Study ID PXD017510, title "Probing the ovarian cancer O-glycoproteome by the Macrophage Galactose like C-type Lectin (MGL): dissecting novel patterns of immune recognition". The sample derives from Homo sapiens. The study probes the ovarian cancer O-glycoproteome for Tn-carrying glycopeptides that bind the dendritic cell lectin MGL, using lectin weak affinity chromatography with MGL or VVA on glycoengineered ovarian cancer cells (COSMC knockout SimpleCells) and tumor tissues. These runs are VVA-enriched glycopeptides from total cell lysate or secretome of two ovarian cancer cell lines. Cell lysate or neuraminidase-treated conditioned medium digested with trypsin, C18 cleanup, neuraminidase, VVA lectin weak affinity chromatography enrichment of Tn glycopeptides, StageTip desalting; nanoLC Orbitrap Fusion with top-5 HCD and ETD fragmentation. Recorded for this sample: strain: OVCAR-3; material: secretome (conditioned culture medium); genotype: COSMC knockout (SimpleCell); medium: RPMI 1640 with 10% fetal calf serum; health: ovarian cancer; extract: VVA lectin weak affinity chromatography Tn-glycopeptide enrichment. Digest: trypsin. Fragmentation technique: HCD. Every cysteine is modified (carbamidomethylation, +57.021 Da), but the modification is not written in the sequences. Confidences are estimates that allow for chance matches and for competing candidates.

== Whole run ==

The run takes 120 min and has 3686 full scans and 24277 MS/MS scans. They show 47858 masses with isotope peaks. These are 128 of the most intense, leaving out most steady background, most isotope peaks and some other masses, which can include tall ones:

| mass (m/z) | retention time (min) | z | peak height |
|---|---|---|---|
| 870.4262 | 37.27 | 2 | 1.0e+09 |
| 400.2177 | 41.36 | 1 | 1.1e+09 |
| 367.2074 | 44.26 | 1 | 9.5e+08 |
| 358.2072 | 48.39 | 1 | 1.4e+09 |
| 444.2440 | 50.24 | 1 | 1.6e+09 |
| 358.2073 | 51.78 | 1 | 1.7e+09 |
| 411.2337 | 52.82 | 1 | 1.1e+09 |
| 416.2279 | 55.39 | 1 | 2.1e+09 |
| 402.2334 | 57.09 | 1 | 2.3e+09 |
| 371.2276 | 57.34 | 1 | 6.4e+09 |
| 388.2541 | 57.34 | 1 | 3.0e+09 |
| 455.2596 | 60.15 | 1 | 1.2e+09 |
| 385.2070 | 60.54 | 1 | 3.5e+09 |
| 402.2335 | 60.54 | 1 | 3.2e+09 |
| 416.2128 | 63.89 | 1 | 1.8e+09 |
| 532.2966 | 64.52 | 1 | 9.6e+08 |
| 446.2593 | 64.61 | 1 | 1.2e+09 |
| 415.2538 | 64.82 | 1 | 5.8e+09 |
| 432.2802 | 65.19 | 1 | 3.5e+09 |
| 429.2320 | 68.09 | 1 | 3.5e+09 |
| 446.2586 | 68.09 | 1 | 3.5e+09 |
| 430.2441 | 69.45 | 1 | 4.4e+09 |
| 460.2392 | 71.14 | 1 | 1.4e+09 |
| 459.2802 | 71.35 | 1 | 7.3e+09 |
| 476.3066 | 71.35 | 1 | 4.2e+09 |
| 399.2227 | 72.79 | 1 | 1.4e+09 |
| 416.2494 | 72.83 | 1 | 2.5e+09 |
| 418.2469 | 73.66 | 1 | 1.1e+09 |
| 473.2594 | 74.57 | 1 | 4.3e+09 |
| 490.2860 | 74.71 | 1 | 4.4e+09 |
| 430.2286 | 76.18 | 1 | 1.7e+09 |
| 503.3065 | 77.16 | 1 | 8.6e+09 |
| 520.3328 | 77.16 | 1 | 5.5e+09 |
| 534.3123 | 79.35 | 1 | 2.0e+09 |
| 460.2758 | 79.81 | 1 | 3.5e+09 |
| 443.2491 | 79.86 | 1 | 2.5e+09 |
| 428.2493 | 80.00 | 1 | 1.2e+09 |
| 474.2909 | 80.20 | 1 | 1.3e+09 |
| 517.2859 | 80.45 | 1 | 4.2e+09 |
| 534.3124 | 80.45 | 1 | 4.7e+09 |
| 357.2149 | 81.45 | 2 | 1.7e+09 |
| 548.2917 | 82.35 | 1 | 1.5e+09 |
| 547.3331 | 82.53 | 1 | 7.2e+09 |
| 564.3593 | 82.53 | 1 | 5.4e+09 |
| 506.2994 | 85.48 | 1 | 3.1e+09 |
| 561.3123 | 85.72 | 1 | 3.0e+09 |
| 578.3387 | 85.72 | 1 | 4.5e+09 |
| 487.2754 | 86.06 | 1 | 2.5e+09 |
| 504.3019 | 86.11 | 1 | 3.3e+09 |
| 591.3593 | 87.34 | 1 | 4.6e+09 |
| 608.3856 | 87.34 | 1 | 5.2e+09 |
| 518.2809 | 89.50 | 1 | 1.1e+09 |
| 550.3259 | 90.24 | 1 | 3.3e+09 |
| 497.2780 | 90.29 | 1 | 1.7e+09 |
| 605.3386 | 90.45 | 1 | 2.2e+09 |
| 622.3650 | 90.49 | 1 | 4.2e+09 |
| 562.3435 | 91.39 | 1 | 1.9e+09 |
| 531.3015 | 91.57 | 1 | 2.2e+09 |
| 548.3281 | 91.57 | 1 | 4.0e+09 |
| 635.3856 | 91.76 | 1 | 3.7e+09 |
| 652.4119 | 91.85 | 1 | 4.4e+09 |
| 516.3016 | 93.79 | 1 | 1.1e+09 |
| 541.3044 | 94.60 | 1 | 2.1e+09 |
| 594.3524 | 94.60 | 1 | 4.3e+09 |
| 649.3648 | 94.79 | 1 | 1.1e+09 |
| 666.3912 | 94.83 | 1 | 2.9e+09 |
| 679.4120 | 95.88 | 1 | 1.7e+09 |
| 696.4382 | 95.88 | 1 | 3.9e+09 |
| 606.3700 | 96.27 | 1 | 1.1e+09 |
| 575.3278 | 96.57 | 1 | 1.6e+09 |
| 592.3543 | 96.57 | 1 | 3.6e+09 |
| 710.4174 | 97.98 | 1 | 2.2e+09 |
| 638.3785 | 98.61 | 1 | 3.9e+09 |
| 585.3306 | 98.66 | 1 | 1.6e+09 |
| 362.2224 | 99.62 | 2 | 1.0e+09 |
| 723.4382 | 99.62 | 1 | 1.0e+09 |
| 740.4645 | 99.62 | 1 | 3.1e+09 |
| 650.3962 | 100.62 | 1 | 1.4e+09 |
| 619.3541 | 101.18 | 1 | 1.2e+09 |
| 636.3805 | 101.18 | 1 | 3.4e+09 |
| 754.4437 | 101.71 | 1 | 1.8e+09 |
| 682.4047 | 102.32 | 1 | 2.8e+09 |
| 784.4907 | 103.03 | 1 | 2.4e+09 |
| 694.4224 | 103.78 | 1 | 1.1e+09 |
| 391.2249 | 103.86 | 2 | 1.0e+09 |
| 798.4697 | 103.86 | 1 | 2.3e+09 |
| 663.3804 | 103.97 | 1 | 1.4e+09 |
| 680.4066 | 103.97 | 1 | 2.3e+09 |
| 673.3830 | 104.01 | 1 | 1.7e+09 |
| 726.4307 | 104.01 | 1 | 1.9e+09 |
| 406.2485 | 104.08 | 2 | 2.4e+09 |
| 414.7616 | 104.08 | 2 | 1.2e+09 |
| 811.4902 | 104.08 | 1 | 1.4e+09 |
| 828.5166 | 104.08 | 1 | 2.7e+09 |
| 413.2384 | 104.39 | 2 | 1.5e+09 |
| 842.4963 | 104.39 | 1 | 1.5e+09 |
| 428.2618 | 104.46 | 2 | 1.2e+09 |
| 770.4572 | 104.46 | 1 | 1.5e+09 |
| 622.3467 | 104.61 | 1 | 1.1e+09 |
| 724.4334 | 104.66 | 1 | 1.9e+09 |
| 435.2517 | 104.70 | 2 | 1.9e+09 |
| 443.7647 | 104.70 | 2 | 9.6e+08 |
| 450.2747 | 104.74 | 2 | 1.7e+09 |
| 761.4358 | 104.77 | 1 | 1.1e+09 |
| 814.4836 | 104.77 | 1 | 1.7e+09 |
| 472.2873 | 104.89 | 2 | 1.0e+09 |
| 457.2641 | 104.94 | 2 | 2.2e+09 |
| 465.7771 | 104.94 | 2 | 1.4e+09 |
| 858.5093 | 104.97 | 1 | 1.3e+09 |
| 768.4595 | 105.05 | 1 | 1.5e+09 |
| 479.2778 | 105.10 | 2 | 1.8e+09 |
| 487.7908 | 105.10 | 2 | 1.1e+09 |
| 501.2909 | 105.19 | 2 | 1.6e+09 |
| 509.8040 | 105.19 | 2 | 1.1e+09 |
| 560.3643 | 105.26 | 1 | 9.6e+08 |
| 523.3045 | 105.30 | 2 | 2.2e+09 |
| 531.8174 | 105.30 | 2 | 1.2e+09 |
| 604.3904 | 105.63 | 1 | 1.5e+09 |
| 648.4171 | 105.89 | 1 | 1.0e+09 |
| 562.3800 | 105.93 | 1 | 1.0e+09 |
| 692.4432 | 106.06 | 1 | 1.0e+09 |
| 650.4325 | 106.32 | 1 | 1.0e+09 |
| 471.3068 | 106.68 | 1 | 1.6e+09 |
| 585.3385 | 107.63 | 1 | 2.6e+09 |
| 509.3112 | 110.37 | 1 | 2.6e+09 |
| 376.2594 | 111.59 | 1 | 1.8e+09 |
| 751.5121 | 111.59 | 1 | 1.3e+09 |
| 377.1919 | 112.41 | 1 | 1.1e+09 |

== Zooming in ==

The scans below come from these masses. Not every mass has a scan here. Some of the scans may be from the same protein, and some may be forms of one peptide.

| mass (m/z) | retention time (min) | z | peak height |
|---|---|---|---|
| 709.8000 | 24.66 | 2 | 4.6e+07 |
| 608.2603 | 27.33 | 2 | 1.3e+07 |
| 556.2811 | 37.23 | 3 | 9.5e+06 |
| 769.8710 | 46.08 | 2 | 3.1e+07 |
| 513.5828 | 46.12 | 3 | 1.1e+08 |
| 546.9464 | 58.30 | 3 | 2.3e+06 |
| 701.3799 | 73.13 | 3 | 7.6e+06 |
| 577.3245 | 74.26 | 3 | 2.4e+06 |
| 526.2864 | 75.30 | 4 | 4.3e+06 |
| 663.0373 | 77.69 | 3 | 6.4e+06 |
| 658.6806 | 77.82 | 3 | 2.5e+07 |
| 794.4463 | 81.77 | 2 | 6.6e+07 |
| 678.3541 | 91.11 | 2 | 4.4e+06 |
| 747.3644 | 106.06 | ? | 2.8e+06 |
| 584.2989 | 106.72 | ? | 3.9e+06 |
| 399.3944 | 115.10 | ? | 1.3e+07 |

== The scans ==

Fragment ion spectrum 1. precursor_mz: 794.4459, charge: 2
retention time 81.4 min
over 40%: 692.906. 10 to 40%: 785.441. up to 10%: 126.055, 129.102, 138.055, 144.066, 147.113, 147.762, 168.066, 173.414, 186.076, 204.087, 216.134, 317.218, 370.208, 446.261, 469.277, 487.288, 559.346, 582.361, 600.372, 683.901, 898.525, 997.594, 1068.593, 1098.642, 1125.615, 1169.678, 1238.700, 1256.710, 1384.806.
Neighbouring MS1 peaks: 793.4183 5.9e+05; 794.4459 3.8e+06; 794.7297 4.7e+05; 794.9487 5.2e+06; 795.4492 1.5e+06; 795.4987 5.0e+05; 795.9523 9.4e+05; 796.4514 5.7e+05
Candidate: no confident match

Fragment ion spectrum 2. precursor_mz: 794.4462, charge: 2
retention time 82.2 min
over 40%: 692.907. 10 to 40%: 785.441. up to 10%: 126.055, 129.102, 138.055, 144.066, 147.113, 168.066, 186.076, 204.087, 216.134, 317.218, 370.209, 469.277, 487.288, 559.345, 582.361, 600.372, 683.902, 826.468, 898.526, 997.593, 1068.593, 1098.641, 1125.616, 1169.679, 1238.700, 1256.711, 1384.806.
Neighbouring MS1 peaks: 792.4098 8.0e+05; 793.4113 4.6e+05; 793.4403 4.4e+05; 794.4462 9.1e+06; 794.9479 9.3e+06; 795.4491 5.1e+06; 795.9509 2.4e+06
Candidate: unidentified

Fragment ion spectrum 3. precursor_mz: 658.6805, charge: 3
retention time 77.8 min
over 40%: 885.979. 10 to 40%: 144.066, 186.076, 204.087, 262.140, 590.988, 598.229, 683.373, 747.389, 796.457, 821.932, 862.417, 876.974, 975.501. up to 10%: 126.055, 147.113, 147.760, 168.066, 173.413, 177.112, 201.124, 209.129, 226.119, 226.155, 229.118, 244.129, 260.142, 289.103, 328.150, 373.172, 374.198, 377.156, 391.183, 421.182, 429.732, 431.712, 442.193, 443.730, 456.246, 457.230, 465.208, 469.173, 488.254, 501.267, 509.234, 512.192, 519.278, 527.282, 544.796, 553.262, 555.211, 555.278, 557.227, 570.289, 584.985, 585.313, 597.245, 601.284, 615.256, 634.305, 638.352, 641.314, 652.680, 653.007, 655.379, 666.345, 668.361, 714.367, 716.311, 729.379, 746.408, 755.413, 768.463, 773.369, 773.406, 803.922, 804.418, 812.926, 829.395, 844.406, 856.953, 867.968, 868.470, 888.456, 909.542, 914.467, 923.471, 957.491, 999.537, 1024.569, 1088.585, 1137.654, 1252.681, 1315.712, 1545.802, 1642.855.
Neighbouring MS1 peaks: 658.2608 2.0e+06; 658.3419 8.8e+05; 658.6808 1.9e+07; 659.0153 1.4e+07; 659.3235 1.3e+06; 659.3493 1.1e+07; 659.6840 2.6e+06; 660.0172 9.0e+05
Candidate: unidentified

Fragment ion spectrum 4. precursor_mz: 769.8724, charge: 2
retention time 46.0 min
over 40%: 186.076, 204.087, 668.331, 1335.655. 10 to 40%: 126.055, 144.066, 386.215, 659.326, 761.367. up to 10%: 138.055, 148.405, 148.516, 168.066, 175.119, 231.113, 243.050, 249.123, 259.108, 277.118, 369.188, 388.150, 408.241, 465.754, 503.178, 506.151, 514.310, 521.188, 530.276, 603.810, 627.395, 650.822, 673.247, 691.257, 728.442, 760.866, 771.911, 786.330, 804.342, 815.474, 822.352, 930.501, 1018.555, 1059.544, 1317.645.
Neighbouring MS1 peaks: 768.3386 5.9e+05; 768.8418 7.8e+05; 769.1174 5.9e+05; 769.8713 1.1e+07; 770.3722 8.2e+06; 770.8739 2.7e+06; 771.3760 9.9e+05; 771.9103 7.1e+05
Candidate: no confident match

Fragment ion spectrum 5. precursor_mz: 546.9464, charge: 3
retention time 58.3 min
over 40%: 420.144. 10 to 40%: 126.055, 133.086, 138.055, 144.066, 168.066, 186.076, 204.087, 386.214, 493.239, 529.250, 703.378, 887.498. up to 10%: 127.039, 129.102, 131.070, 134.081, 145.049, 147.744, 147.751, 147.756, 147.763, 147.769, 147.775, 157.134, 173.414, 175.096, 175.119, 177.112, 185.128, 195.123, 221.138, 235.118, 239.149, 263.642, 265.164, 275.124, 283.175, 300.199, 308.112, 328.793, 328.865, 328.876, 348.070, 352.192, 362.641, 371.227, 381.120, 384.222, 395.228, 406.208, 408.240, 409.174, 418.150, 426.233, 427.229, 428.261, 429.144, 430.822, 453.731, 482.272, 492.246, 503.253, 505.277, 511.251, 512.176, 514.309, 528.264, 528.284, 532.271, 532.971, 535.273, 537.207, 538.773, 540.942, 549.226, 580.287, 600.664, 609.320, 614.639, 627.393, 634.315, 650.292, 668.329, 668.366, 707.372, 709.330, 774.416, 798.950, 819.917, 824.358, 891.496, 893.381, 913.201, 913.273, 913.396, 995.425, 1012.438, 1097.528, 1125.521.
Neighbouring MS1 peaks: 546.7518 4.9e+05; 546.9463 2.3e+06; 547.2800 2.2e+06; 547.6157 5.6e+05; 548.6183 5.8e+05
Candidate: FREFEDSTLKPNR (very likely)
Source protein: Versican core protein (VCAN, P13611)
Fragment annotation:
| m/z | ion |
|---|---|
| 175.119 | y1 |
| 386.214 | y3 |
| 408.240 | y7(2+) |
| 514.309 | y4 |
| 540.942 | precursor-H2O(3+) |
| 580.287 | b4 |
| 627.393 | y5 |
| 668.329 | y11(2+) |
| 709.330 | b5 |
| 819.917 | precursor(2+) |
| 824.358 | b6 |
| 893.381 | b7-H2O |
| 1012.438 | b8 |
| 1097.528 | a9 |
| 1125.521 | b9 |

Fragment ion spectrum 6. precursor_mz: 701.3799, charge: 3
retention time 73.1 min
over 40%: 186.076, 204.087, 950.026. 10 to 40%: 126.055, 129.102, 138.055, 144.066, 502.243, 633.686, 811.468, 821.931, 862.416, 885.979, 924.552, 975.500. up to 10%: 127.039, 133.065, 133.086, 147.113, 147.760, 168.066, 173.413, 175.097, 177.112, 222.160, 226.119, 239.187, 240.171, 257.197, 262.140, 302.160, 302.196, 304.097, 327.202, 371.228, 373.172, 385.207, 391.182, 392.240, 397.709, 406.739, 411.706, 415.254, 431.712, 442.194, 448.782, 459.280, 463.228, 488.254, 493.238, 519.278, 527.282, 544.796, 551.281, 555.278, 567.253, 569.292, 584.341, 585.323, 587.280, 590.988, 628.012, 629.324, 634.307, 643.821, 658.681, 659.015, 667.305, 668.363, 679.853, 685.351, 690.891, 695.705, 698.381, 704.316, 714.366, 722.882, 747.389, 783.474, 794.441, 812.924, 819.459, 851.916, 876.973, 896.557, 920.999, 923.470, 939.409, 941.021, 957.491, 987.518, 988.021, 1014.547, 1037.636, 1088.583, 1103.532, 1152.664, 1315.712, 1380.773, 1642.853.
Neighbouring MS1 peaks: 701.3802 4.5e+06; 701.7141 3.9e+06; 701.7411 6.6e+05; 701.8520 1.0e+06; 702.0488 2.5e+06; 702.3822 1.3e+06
Candidate: KKPT[Glycan:O-HexNAc1]ENIIIDLDKEDK (very likely)
Source protein: Versican core protein (VCAN, P13611)
Fragment annotation:
| m/z | ion |
|---|---|
| 129.102 | b2(2+) |
| 138.055 | ox HexNAc fragment |
| 144.066 | ox HexNAc fragment |
| 147.113 | y1 |
| 168.066 | ox HexNAc-2H2O |
| 186.076 | ox HexNAc-H2O |
| 204.087 | ox HexNAc |
| 239.187 | b2-H2O |
| 240.171 | b2-NH3 |
| 257.197 | b2 |
| 262.140 | y2 |
| 327.202 | int. KPT |
| 373.172 | y3-H2O |
| 391.182 | y3 |
| 431.712 | y7(2+) |
| 442.194 | int. PTEN |
| 488.254 | y8(2+) |
| 519.278 | y4 |
| 544.796 | y9(2+) |
| 555.278 | int. PTENI |
| 584.341 | b5 |
| 590.988 | y15(3+) |
| 633.686 | Y0(3+) |
| 634.307 | y5 |
| 668.363 | int. PTENII |
| 690.891 | b12(2+) |
| 698.381 | b6 |
| 714.366 | y12-NH3(2+) |
| 722.882 | y12(2+) |
| 747.389 | y6 |
| 783.474 | a7 |
| 794.441 | b7-NH3 |
| 811.468 | b7 |
| 812.924 | y14-H2O(2+) |
| 819.459 | b14(2+) |
| 821.931 | y14(2+) |
| 862.416 | y7 |
| 876.973 | b15(2+) |
| 885.979 | y15(2+) |
| 896.557 | a8 |
| 924.552 | b8 |
| 950.026 | Y0(2+) |
| 957.491 | y8-H2O |
| 975.500 | y8 |
| 1037.636 | b9 |
| 1088.583 | y9 |
| 1152.664 | b10 |
| 1315.712 | y11 |
| 1380.773 | b12 |
| 1642.853 | y14 |

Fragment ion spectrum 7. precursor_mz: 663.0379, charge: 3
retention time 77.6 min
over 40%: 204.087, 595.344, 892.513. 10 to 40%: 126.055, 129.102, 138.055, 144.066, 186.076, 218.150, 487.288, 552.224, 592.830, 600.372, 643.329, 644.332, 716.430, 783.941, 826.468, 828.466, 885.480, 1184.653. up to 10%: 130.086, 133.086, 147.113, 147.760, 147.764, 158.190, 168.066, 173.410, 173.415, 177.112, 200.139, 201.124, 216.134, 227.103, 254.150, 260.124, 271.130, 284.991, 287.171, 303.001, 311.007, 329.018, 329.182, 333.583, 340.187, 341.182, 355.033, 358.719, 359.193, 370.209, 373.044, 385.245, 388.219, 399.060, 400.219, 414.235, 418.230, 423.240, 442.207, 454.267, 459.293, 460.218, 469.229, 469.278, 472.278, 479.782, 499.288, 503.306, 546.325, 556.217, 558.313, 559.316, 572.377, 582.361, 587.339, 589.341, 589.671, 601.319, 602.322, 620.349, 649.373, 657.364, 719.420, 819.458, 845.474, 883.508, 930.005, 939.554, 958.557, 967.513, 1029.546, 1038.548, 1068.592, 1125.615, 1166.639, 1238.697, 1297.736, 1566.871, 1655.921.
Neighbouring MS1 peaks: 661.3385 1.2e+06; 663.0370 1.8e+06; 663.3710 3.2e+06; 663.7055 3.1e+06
Candidate: KSATVIPEIEGIKAEAK with O-linked sugar of composition HexNAc1 (+203.079 Da); the site is not settled (very likely)
Source protein: Versican core protein (VCAN, P13611)
Fragment annotation:
| m/z | ion |
|---|---|
| 129.102 | y1-H2O |
| 130.086 | y1-NH3 |
| 138.055 | ox HexNAc fragment |
| 144.066 | ox HexNAc fragment |
| 147.113 | y1 |
| 168.066 | ox HexNAc-2H2O |
| 186.076 | ox HexNAc-H2O |
| 200.139 | y2-H2O |
| 201.124 | y2-NH3 |
| 204.087 | ox HexNAc |
| 216.134 | b2 |
| 218.150 | y2 |
| 227.103 | int. PE |
| 260.124 | int. SAT |
| 287.171 | b3 |
| 329.182 | y3-H2O |
| 340.187 | int. IPE |
| 358.719 | y7(2+) |
| 359.193 | int. SATV |
| 370.209 | b4-H2O |
| 385.245 | int. ATVI |
| 388.219 | b4 |
| 400.219 | y4-H2O |
| 414.235 | y8-H2O(2+) |
| 418.230 | y4 |
| 423.240 | y8(2+) |
| 459.293 | a5 |
| 469.229 | int. PEIE |
| 469.278 | b5-H2O |
| 479.782 | y9(2+) |
| 487.288 | b5 |
| 546.325 | y5 |
| 572.377 | a6 |
| 582.361 | b6-H2O |
| 592.830 | y11(2+) |
| 595.344 | Y0(3+) |
| 600.372 | b6 |
| 649.373 | y12(2+) |
| 716.430 | y7 |
| 719.420 | b14(2+) |
| 783.941 | b15(2+) |
| 819.458 | b16(2+) |
| 826.468 | b8 |
| 828.466 | y16(2+) |
| 845.474 | y8 |
| 892.513 | Y0(2+) |
| 939.554 | b9 |
| 958.557 | y9 |
| 1068.592 | b10 |
| 1125.615 | b11 |
| 1166.639 | y11-H2O |
| 1184.653 | y11 |
| 1238.697 | b12 |
| 1297.736 | y12 |
| 1566.871 | b15 |
| 1655.921 | y16 |

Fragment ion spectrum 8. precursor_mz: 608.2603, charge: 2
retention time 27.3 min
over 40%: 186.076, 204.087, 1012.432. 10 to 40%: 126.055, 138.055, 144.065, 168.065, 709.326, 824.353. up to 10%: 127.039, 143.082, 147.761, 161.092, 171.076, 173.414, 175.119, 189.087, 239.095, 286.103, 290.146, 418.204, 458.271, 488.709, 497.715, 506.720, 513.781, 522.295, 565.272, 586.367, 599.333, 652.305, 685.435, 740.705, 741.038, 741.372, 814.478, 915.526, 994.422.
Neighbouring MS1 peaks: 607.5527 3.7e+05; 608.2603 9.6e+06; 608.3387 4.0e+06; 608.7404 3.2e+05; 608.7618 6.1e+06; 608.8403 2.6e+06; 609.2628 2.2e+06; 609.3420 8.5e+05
Candidate: STDGSFQDR + O-linked sugar of composition HexNAc1 (+203.079 Da) (site open) (very likely)
Source protein: Versican core protein (VCAN, P13611)
Fragment annotation:
| m/z | ion |
|---|---|
| 138.055 | ox HexNAc fragment |
| 144.065 | ox HexNAc fragment |
| 161.092 | a2 |
| 168.065 | ox HexNAc-2H2O |
| 171.076 | b2-H2O |
| 175.119 | y1 |
| 186.076 | ox HexNAc-H2O |
| 189.087 | b2 |
| 204.087 | ox HexNAc |
| 286.103 | b3-H2O |
| 290.146 | y2 |
| 418.204 | y3 |
| 506.720 | Y0(2+) |
| 565.272 | y4 |
| 652.305 | y5 |
| 709.326 | y6 |
| 824.353 | y7 |
| 1012.432 | Y0 |

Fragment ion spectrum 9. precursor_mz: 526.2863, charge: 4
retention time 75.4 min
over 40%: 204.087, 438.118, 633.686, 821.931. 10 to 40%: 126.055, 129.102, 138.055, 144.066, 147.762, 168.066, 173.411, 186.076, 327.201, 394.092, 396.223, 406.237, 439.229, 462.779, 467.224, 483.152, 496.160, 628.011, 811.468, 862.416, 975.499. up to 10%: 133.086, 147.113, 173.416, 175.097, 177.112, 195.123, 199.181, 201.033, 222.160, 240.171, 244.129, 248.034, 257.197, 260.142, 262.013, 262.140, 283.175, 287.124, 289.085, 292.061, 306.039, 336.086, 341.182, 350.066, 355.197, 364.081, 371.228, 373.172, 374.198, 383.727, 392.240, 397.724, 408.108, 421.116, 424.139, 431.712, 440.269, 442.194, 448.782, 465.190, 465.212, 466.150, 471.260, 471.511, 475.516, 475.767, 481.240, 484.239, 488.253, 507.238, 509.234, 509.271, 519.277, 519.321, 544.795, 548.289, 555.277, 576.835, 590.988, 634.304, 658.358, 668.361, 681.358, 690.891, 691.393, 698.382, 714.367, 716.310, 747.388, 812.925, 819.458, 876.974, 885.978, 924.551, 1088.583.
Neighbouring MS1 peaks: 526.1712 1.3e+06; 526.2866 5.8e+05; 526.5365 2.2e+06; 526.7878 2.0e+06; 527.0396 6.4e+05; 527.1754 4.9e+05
Candidate: KKPT[Glycan:O-HexNAc1]ENIIIDLDKEDK (very likely)
Source protein: Versican core protein (VCAN, P13611)
Fragment annotation:
| m/z | ion |
|---|---|
| 129.102 | b2(2+) |
| 138.055 | ox HexNAc fragment |
| 144.066 | ox HexNAc fragment |
| 147.113 | y1 |
| 168.066 | ox HexNAc-2H2O |
| 186.076 | ox HexNAc-H2O |
| 204.087 | ox HexNAc |
| 240.171 | b2-NH3 |
| 244.129 | y2-H2O |
| 257.197 | b2 |
| 260.142 | y4(2+) |
| 262.140 | y2 |
| 327.201 | int. KPT |
| 341.182 | b6-NH3(2+) |
| 373.172 | y3-H2O |
| 374.198 | y6(2+) |
| 397.724 | b7-NH3(2+) |
| 406.237 | b7(2+) |
| 431.712 | y7(2+) |
| 442.194 | int. PTEN |
| 462.779 | b8(2+) |
| 475.516 | Y0(4+) |
| 475.767 | Y0(4+) iso1 |
| 488.253 | y8(2+) |
| 519.277 | y4 |
| 519.321 | b9(2+) |
| 544.795 | y9(2+) |
| 548.289 | y14(3+) |
| 555.277 | int. PTENI |
| 576.835 | b10(2+) |
| 590.988 | y15(3+) |
| 633.686 | Y0(3+) |
| 634.304 | y5 |
| 658.358 | y11(2+) |
| 668.361 | int. PTENII |
| 681.358 | b6-NH3 |
| 690.891 | b12(2+) |
| 691.393 | b12(2+) iso1 |
| 698.382 | b6 |
| 714.367 | y12-NH3(2+) |
| 747.388 | y6 |
| 811.468 | b7 |
| 812.925 | y14-H2O(2+) |
| 819.458 | b14(2+) |
| 821.931 | y14(2+) |
| 862.416 | y7 |
| 876.974 | b15(2+) |
| 885.978 | y15(2+) |
| 924.551 | b8 |
| 975.499 | y8 |
| 1088.583 | y9 |

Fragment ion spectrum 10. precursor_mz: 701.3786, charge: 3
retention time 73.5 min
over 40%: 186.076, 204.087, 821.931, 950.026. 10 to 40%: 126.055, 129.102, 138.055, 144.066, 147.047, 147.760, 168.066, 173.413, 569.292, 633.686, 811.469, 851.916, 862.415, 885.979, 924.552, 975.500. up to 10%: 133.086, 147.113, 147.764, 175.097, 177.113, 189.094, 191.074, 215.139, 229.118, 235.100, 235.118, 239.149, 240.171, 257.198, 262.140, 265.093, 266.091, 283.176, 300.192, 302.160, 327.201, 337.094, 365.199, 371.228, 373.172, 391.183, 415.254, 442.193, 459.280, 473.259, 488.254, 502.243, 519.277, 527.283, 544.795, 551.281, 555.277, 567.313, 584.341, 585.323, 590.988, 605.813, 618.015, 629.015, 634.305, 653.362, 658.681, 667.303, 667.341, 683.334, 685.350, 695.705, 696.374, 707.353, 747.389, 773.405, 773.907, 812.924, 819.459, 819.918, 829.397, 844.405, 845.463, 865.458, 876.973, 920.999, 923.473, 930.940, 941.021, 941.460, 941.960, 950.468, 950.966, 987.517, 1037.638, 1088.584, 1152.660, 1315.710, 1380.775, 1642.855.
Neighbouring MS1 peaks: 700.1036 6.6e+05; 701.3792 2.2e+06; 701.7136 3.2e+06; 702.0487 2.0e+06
Candidate: KKPT[Glycan:O-HexNAc1]ENIIIDLDKEDK (very likely)
Source protein: Versican core protein (VCAN, P13611)
Fragment annotation:
| m/z | ion |
|---|---|
| 129.102 | b2(2+) |
| 138.055 | ox HexNAc fragment |
| 144.066 | ox HexNAc fragment |
| 147.113 | y1 |
| 168.066 | ox HexNAc-2H2O |
| 186.076 | ox HexNAc-H2O |
| 204.087 | ox HexNAc |
| 229.118 | int. ID |
| 240.171 | b2-NH3 |
| 257.198 | b2 |
| 262.140 | y2 |
| 327.201 | int. KPT |
| 373.172 | y3-H2O |
| 391.183 | y3 |
| 442.193 | int. PTEN |
| 488.254 | y8(2+) |
| 519.277 | y4 |
| 544.795 | y9(2+) |
| 555.277 | int. PTENI |
| 567.313 | b5-NH3 |
| 584.341 | b5 |
| 590.988 | y15(3+) |
| 633.686 | Y0(3+) |
| 634.305 | y5 |
| 747.389 | y6 |
| 773.405 | y13(2+) |
| 773.907 | y13(2+) iso1 |
| 811.469 | b7 |
| 812.924 | y14-H2O(2+) |
| 819.459 | b14(2+) |
| 821.931 | y14(2+) |
| 844.405 | y7-H2O |
| 862.415 | y7 |
| 876.973 | b15(2+) |
| 885.979 | y15(2+) |
| 924.552 | b8 |
| 950.026 | Y0(2+) |
| 975.500 | y8 |
| 1037.638 | b9 |
| 1088.584 | y9 |
| 1152.660 | b10 |
| 1315.710 | y11 |
| 1380.775 | b12 |
| 1642.855 | y14 |

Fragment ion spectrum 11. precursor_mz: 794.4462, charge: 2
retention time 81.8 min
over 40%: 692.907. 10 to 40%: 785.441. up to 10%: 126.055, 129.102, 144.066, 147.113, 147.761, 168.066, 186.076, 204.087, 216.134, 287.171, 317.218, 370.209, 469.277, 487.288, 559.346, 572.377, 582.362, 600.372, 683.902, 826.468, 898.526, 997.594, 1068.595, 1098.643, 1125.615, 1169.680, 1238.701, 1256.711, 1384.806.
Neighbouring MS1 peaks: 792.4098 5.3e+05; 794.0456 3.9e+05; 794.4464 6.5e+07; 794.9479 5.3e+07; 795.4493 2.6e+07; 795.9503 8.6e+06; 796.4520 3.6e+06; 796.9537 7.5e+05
Candidate: no reliable match

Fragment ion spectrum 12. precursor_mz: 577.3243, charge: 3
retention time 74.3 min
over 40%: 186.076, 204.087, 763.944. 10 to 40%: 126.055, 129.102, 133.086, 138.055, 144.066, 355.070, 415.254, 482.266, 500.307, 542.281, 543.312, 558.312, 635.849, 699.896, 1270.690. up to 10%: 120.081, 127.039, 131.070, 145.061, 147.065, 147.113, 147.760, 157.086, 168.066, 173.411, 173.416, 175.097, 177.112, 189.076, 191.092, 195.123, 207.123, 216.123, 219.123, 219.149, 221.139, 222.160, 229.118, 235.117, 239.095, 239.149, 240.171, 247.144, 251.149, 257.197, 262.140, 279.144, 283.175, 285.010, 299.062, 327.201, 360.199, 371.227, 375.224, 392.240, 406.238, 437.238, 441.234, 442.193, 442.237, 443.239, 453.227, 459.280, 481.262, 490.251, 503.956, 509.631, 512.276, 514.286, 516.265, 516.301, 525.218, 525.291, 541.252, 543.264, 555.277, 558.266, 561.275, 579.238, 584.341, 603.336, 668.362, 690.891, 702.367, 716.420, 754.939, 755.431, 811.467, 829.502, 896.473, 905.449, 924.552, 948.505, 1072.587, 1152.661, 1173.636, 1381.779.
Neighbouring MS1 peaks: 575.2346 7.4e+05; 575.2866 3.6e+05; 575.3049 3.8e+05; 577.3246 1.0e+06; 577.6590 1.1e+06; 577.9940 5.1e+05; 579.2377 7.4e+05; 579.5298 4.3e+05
Candidate: KKPT[Glycan:O-HexNAc1]ENIIIDLDK (very likely)
Source protein: Versican core protein (VCAN, P13611)
Fragment annotation:
| m/z | ion |
|---|---|
| 129.102 | b2(2+) |
| 138.055 | ox HexNAc fragment |
| 144.066 | ox HexNAc fragment |
| 147.113 | y1 |
| 168.066 | ox HexNAc-2H2O |
| 186.076 | ox HexNAc-H2O |
| 204.087 | ox HexNAc |
| 219.149 | b4-H2O(2+) |
| 229.118 | int. ID |
| 240.171 | b2-NH3 |
| 257.197 | b2 |
| 262.140 | y2 |
| 327.201 | int. KPT |
| 375.224 | y3 |
| 406.238 | b7(2+) |
| 415.254 | y7(2+) |
| 442.193 | int. PTEN |
| 490.251 | y4 |
| 509.631 | Y0(3+) |
| 555.277 | int. PTENI |
| 584.341 | b5 |
| 603.336 | y5 |
| 635.849 | y11(2+) |
| 668.362 | int. PTENII |
| 690.891 | b12(2+) |
| 699.896 | y12(2+) |
| 716.420 | y6 |
| 763.944 | Y0(2+) |
| 811.467 | b7 |
| 829.502 | y7 |
| 924.552 | b8 |
| 1072.587 | y9 |
| 1152.661 | b10 |
| 1173.636 | y10 |
| 1270.690 | y11 |

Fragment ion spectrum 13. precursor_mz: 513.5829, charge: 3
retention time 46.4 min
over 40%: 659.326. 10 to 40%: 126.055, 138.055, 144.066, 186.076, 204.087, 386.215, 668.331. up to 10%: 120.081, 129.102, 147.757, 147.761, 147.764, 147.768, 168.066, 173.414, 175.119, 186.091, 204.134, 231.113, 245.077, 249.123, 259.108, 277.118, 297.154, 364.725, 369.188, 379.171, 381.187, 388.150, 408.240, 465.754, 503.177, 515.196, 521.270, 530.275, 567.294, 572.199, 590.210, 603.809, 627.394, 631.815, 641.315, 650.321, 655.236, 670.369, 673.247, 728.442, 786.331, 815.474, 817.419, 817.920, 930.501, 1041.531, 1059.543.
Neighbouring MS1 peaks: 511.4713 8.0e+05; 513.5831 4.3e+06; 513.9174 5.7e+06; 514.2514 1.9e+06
Candidate: EFEDSTLKPNR plus O-linked sugar of composition HexNAc1 (+203.079 Da), site not determined (very likely)
Source protein: Versican core protein (VCAN, P13611)
Fragment annotation:
| m/z | ion |
|---|---|
| 120.081 | immonium F |
| 138.055 | ox HexNAc fragment |
| 144.066 | ox HexNAc fragment |
| 168.066 | ox HexNAc-2H2O |
| 175.119 | y1 |
| 186.076 | ox HexNAc-H2O |
| 204.087 | ox HexNAc |
| 245.077 | int. ED |
| 249.123 | a2 |
| 259.108 | b2-H2O |
| 277.118 | b2 |
| 364.725 | y6(2+) |
| 369.188 | y3-NH3 |
| 386.215 | y3 |
| 388.150 | b3-H2O |
| 408.240 | y7(2+) |
| 465.754 | y8(2+) |
| 503.177 | b4-H2O |
| 521.270 | y9-H2O(2+) |
| 530.275 | y9(2+) |
| 590.210 | b5-H2O |
| 603.809 | y10(2+) |
| 627.394 | y5 |
| 668.331 | Y0(2+) |
| 728.442 | y6 |
| 815.474 | y7 |
| 930.501 | y8 |
| 1041.531 | y9-H2O |
| 1059.543 | y9 |

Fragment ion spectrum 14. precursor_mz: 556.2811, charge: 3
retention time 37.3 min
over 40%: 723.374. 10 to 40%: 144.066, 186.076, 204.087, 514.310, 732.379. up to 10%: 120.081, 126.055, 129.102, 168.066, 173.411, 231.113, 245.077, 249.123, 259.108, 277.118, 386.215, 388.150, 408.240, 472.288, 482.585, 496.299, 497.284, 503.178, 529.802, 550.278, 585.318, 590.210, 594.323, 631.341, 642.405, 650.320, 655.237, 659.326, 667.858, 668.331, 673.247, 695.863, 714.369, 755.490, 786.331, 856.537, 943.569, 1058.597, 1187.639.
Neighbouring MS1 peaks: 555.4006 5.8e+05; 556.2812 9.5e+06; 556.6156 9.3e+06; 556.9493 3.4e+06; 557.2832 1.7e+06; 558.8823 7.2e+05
Candidate: no peptide assigned

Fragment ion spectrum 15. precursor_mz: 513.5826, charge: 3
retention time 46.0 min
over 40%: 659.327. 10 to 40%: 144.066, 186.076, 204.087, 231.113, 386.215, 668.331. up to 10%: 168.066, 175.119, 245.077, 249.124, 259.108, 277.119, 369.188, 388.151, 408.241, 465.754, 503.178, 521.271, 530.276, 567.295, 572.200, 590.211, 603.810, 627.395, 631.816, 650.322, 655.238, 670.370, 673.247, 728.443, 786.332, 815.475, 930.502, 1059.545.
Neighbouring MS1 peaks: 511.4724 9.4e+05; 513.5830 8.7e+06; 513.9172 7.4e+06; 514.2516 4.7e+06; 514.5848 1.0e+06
Candidate: no peptide assigned

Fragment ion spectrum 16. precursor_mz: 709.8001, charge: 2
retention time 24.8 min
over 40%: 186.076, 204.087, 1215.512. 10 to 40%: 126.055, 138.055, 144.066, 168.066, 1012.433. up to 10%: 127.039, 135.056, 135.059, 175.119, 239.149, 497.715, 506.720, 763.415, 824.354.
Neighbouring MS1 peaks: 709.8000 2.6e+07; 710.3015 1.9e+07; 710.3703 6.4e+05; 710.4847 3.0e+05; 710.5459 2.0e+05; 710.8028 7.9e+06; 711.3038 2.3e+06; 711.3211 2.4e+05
Candidate: no confident match

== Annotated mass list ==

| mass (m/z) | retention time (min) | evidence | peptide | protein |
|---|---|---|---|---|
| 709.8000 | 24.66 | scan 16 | unknown | - |
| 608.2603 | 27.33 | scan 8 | STDGSFQDR + O-linked sugar of composition HexNAc1 (+203.079 Da) (site open) | VCAN |
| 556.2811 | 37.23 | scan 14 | unknown | - |
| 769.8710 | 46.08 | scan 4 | unknown | - |
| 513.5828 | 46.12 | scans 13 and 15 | EFEDSTLKPNR, carrying O-linked sugar of composition HexNAc1 (+203.079 Da) at an undetermined site | VCAN |
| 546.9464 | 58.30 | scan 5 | FREFEDSTLKPNR | VCAN |
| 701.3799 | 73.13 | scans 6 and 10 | KKPT[Glycan:O-HexNAc1]ENIIIDLDKEDK | VCAN |
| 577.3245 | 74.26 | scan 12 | KKPT[Glycan:O-HexNAc1]ENIIIDLDK | VCAN |
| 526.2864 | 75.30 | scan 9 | KKPT[Glycan:O-HexNAc1]ENIIIDLDKEDK | VCAN |
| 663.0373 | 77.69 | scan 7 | KSATVIPEIEGIKAEAK with O-linked sugar of composition HexNAc1 (+203.079 Da); the site is not settled | VCAN |
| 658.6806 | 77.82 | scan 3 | unknown | - |
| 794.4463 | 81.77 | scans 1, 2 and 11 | unknown | - |
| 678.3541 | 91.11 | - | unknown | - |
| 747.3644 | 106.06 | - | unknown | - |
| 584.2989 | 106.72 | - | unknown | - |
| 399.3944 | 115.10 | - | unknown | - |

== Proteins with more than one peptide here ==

- Scans 5, 6, 7, 8, 9, 10, 12 and 13: 6 peptides of Versican core protein (VCAN, P13611). These scans cover residues 2515-2552 and 2698-2714 of its 3396 residues.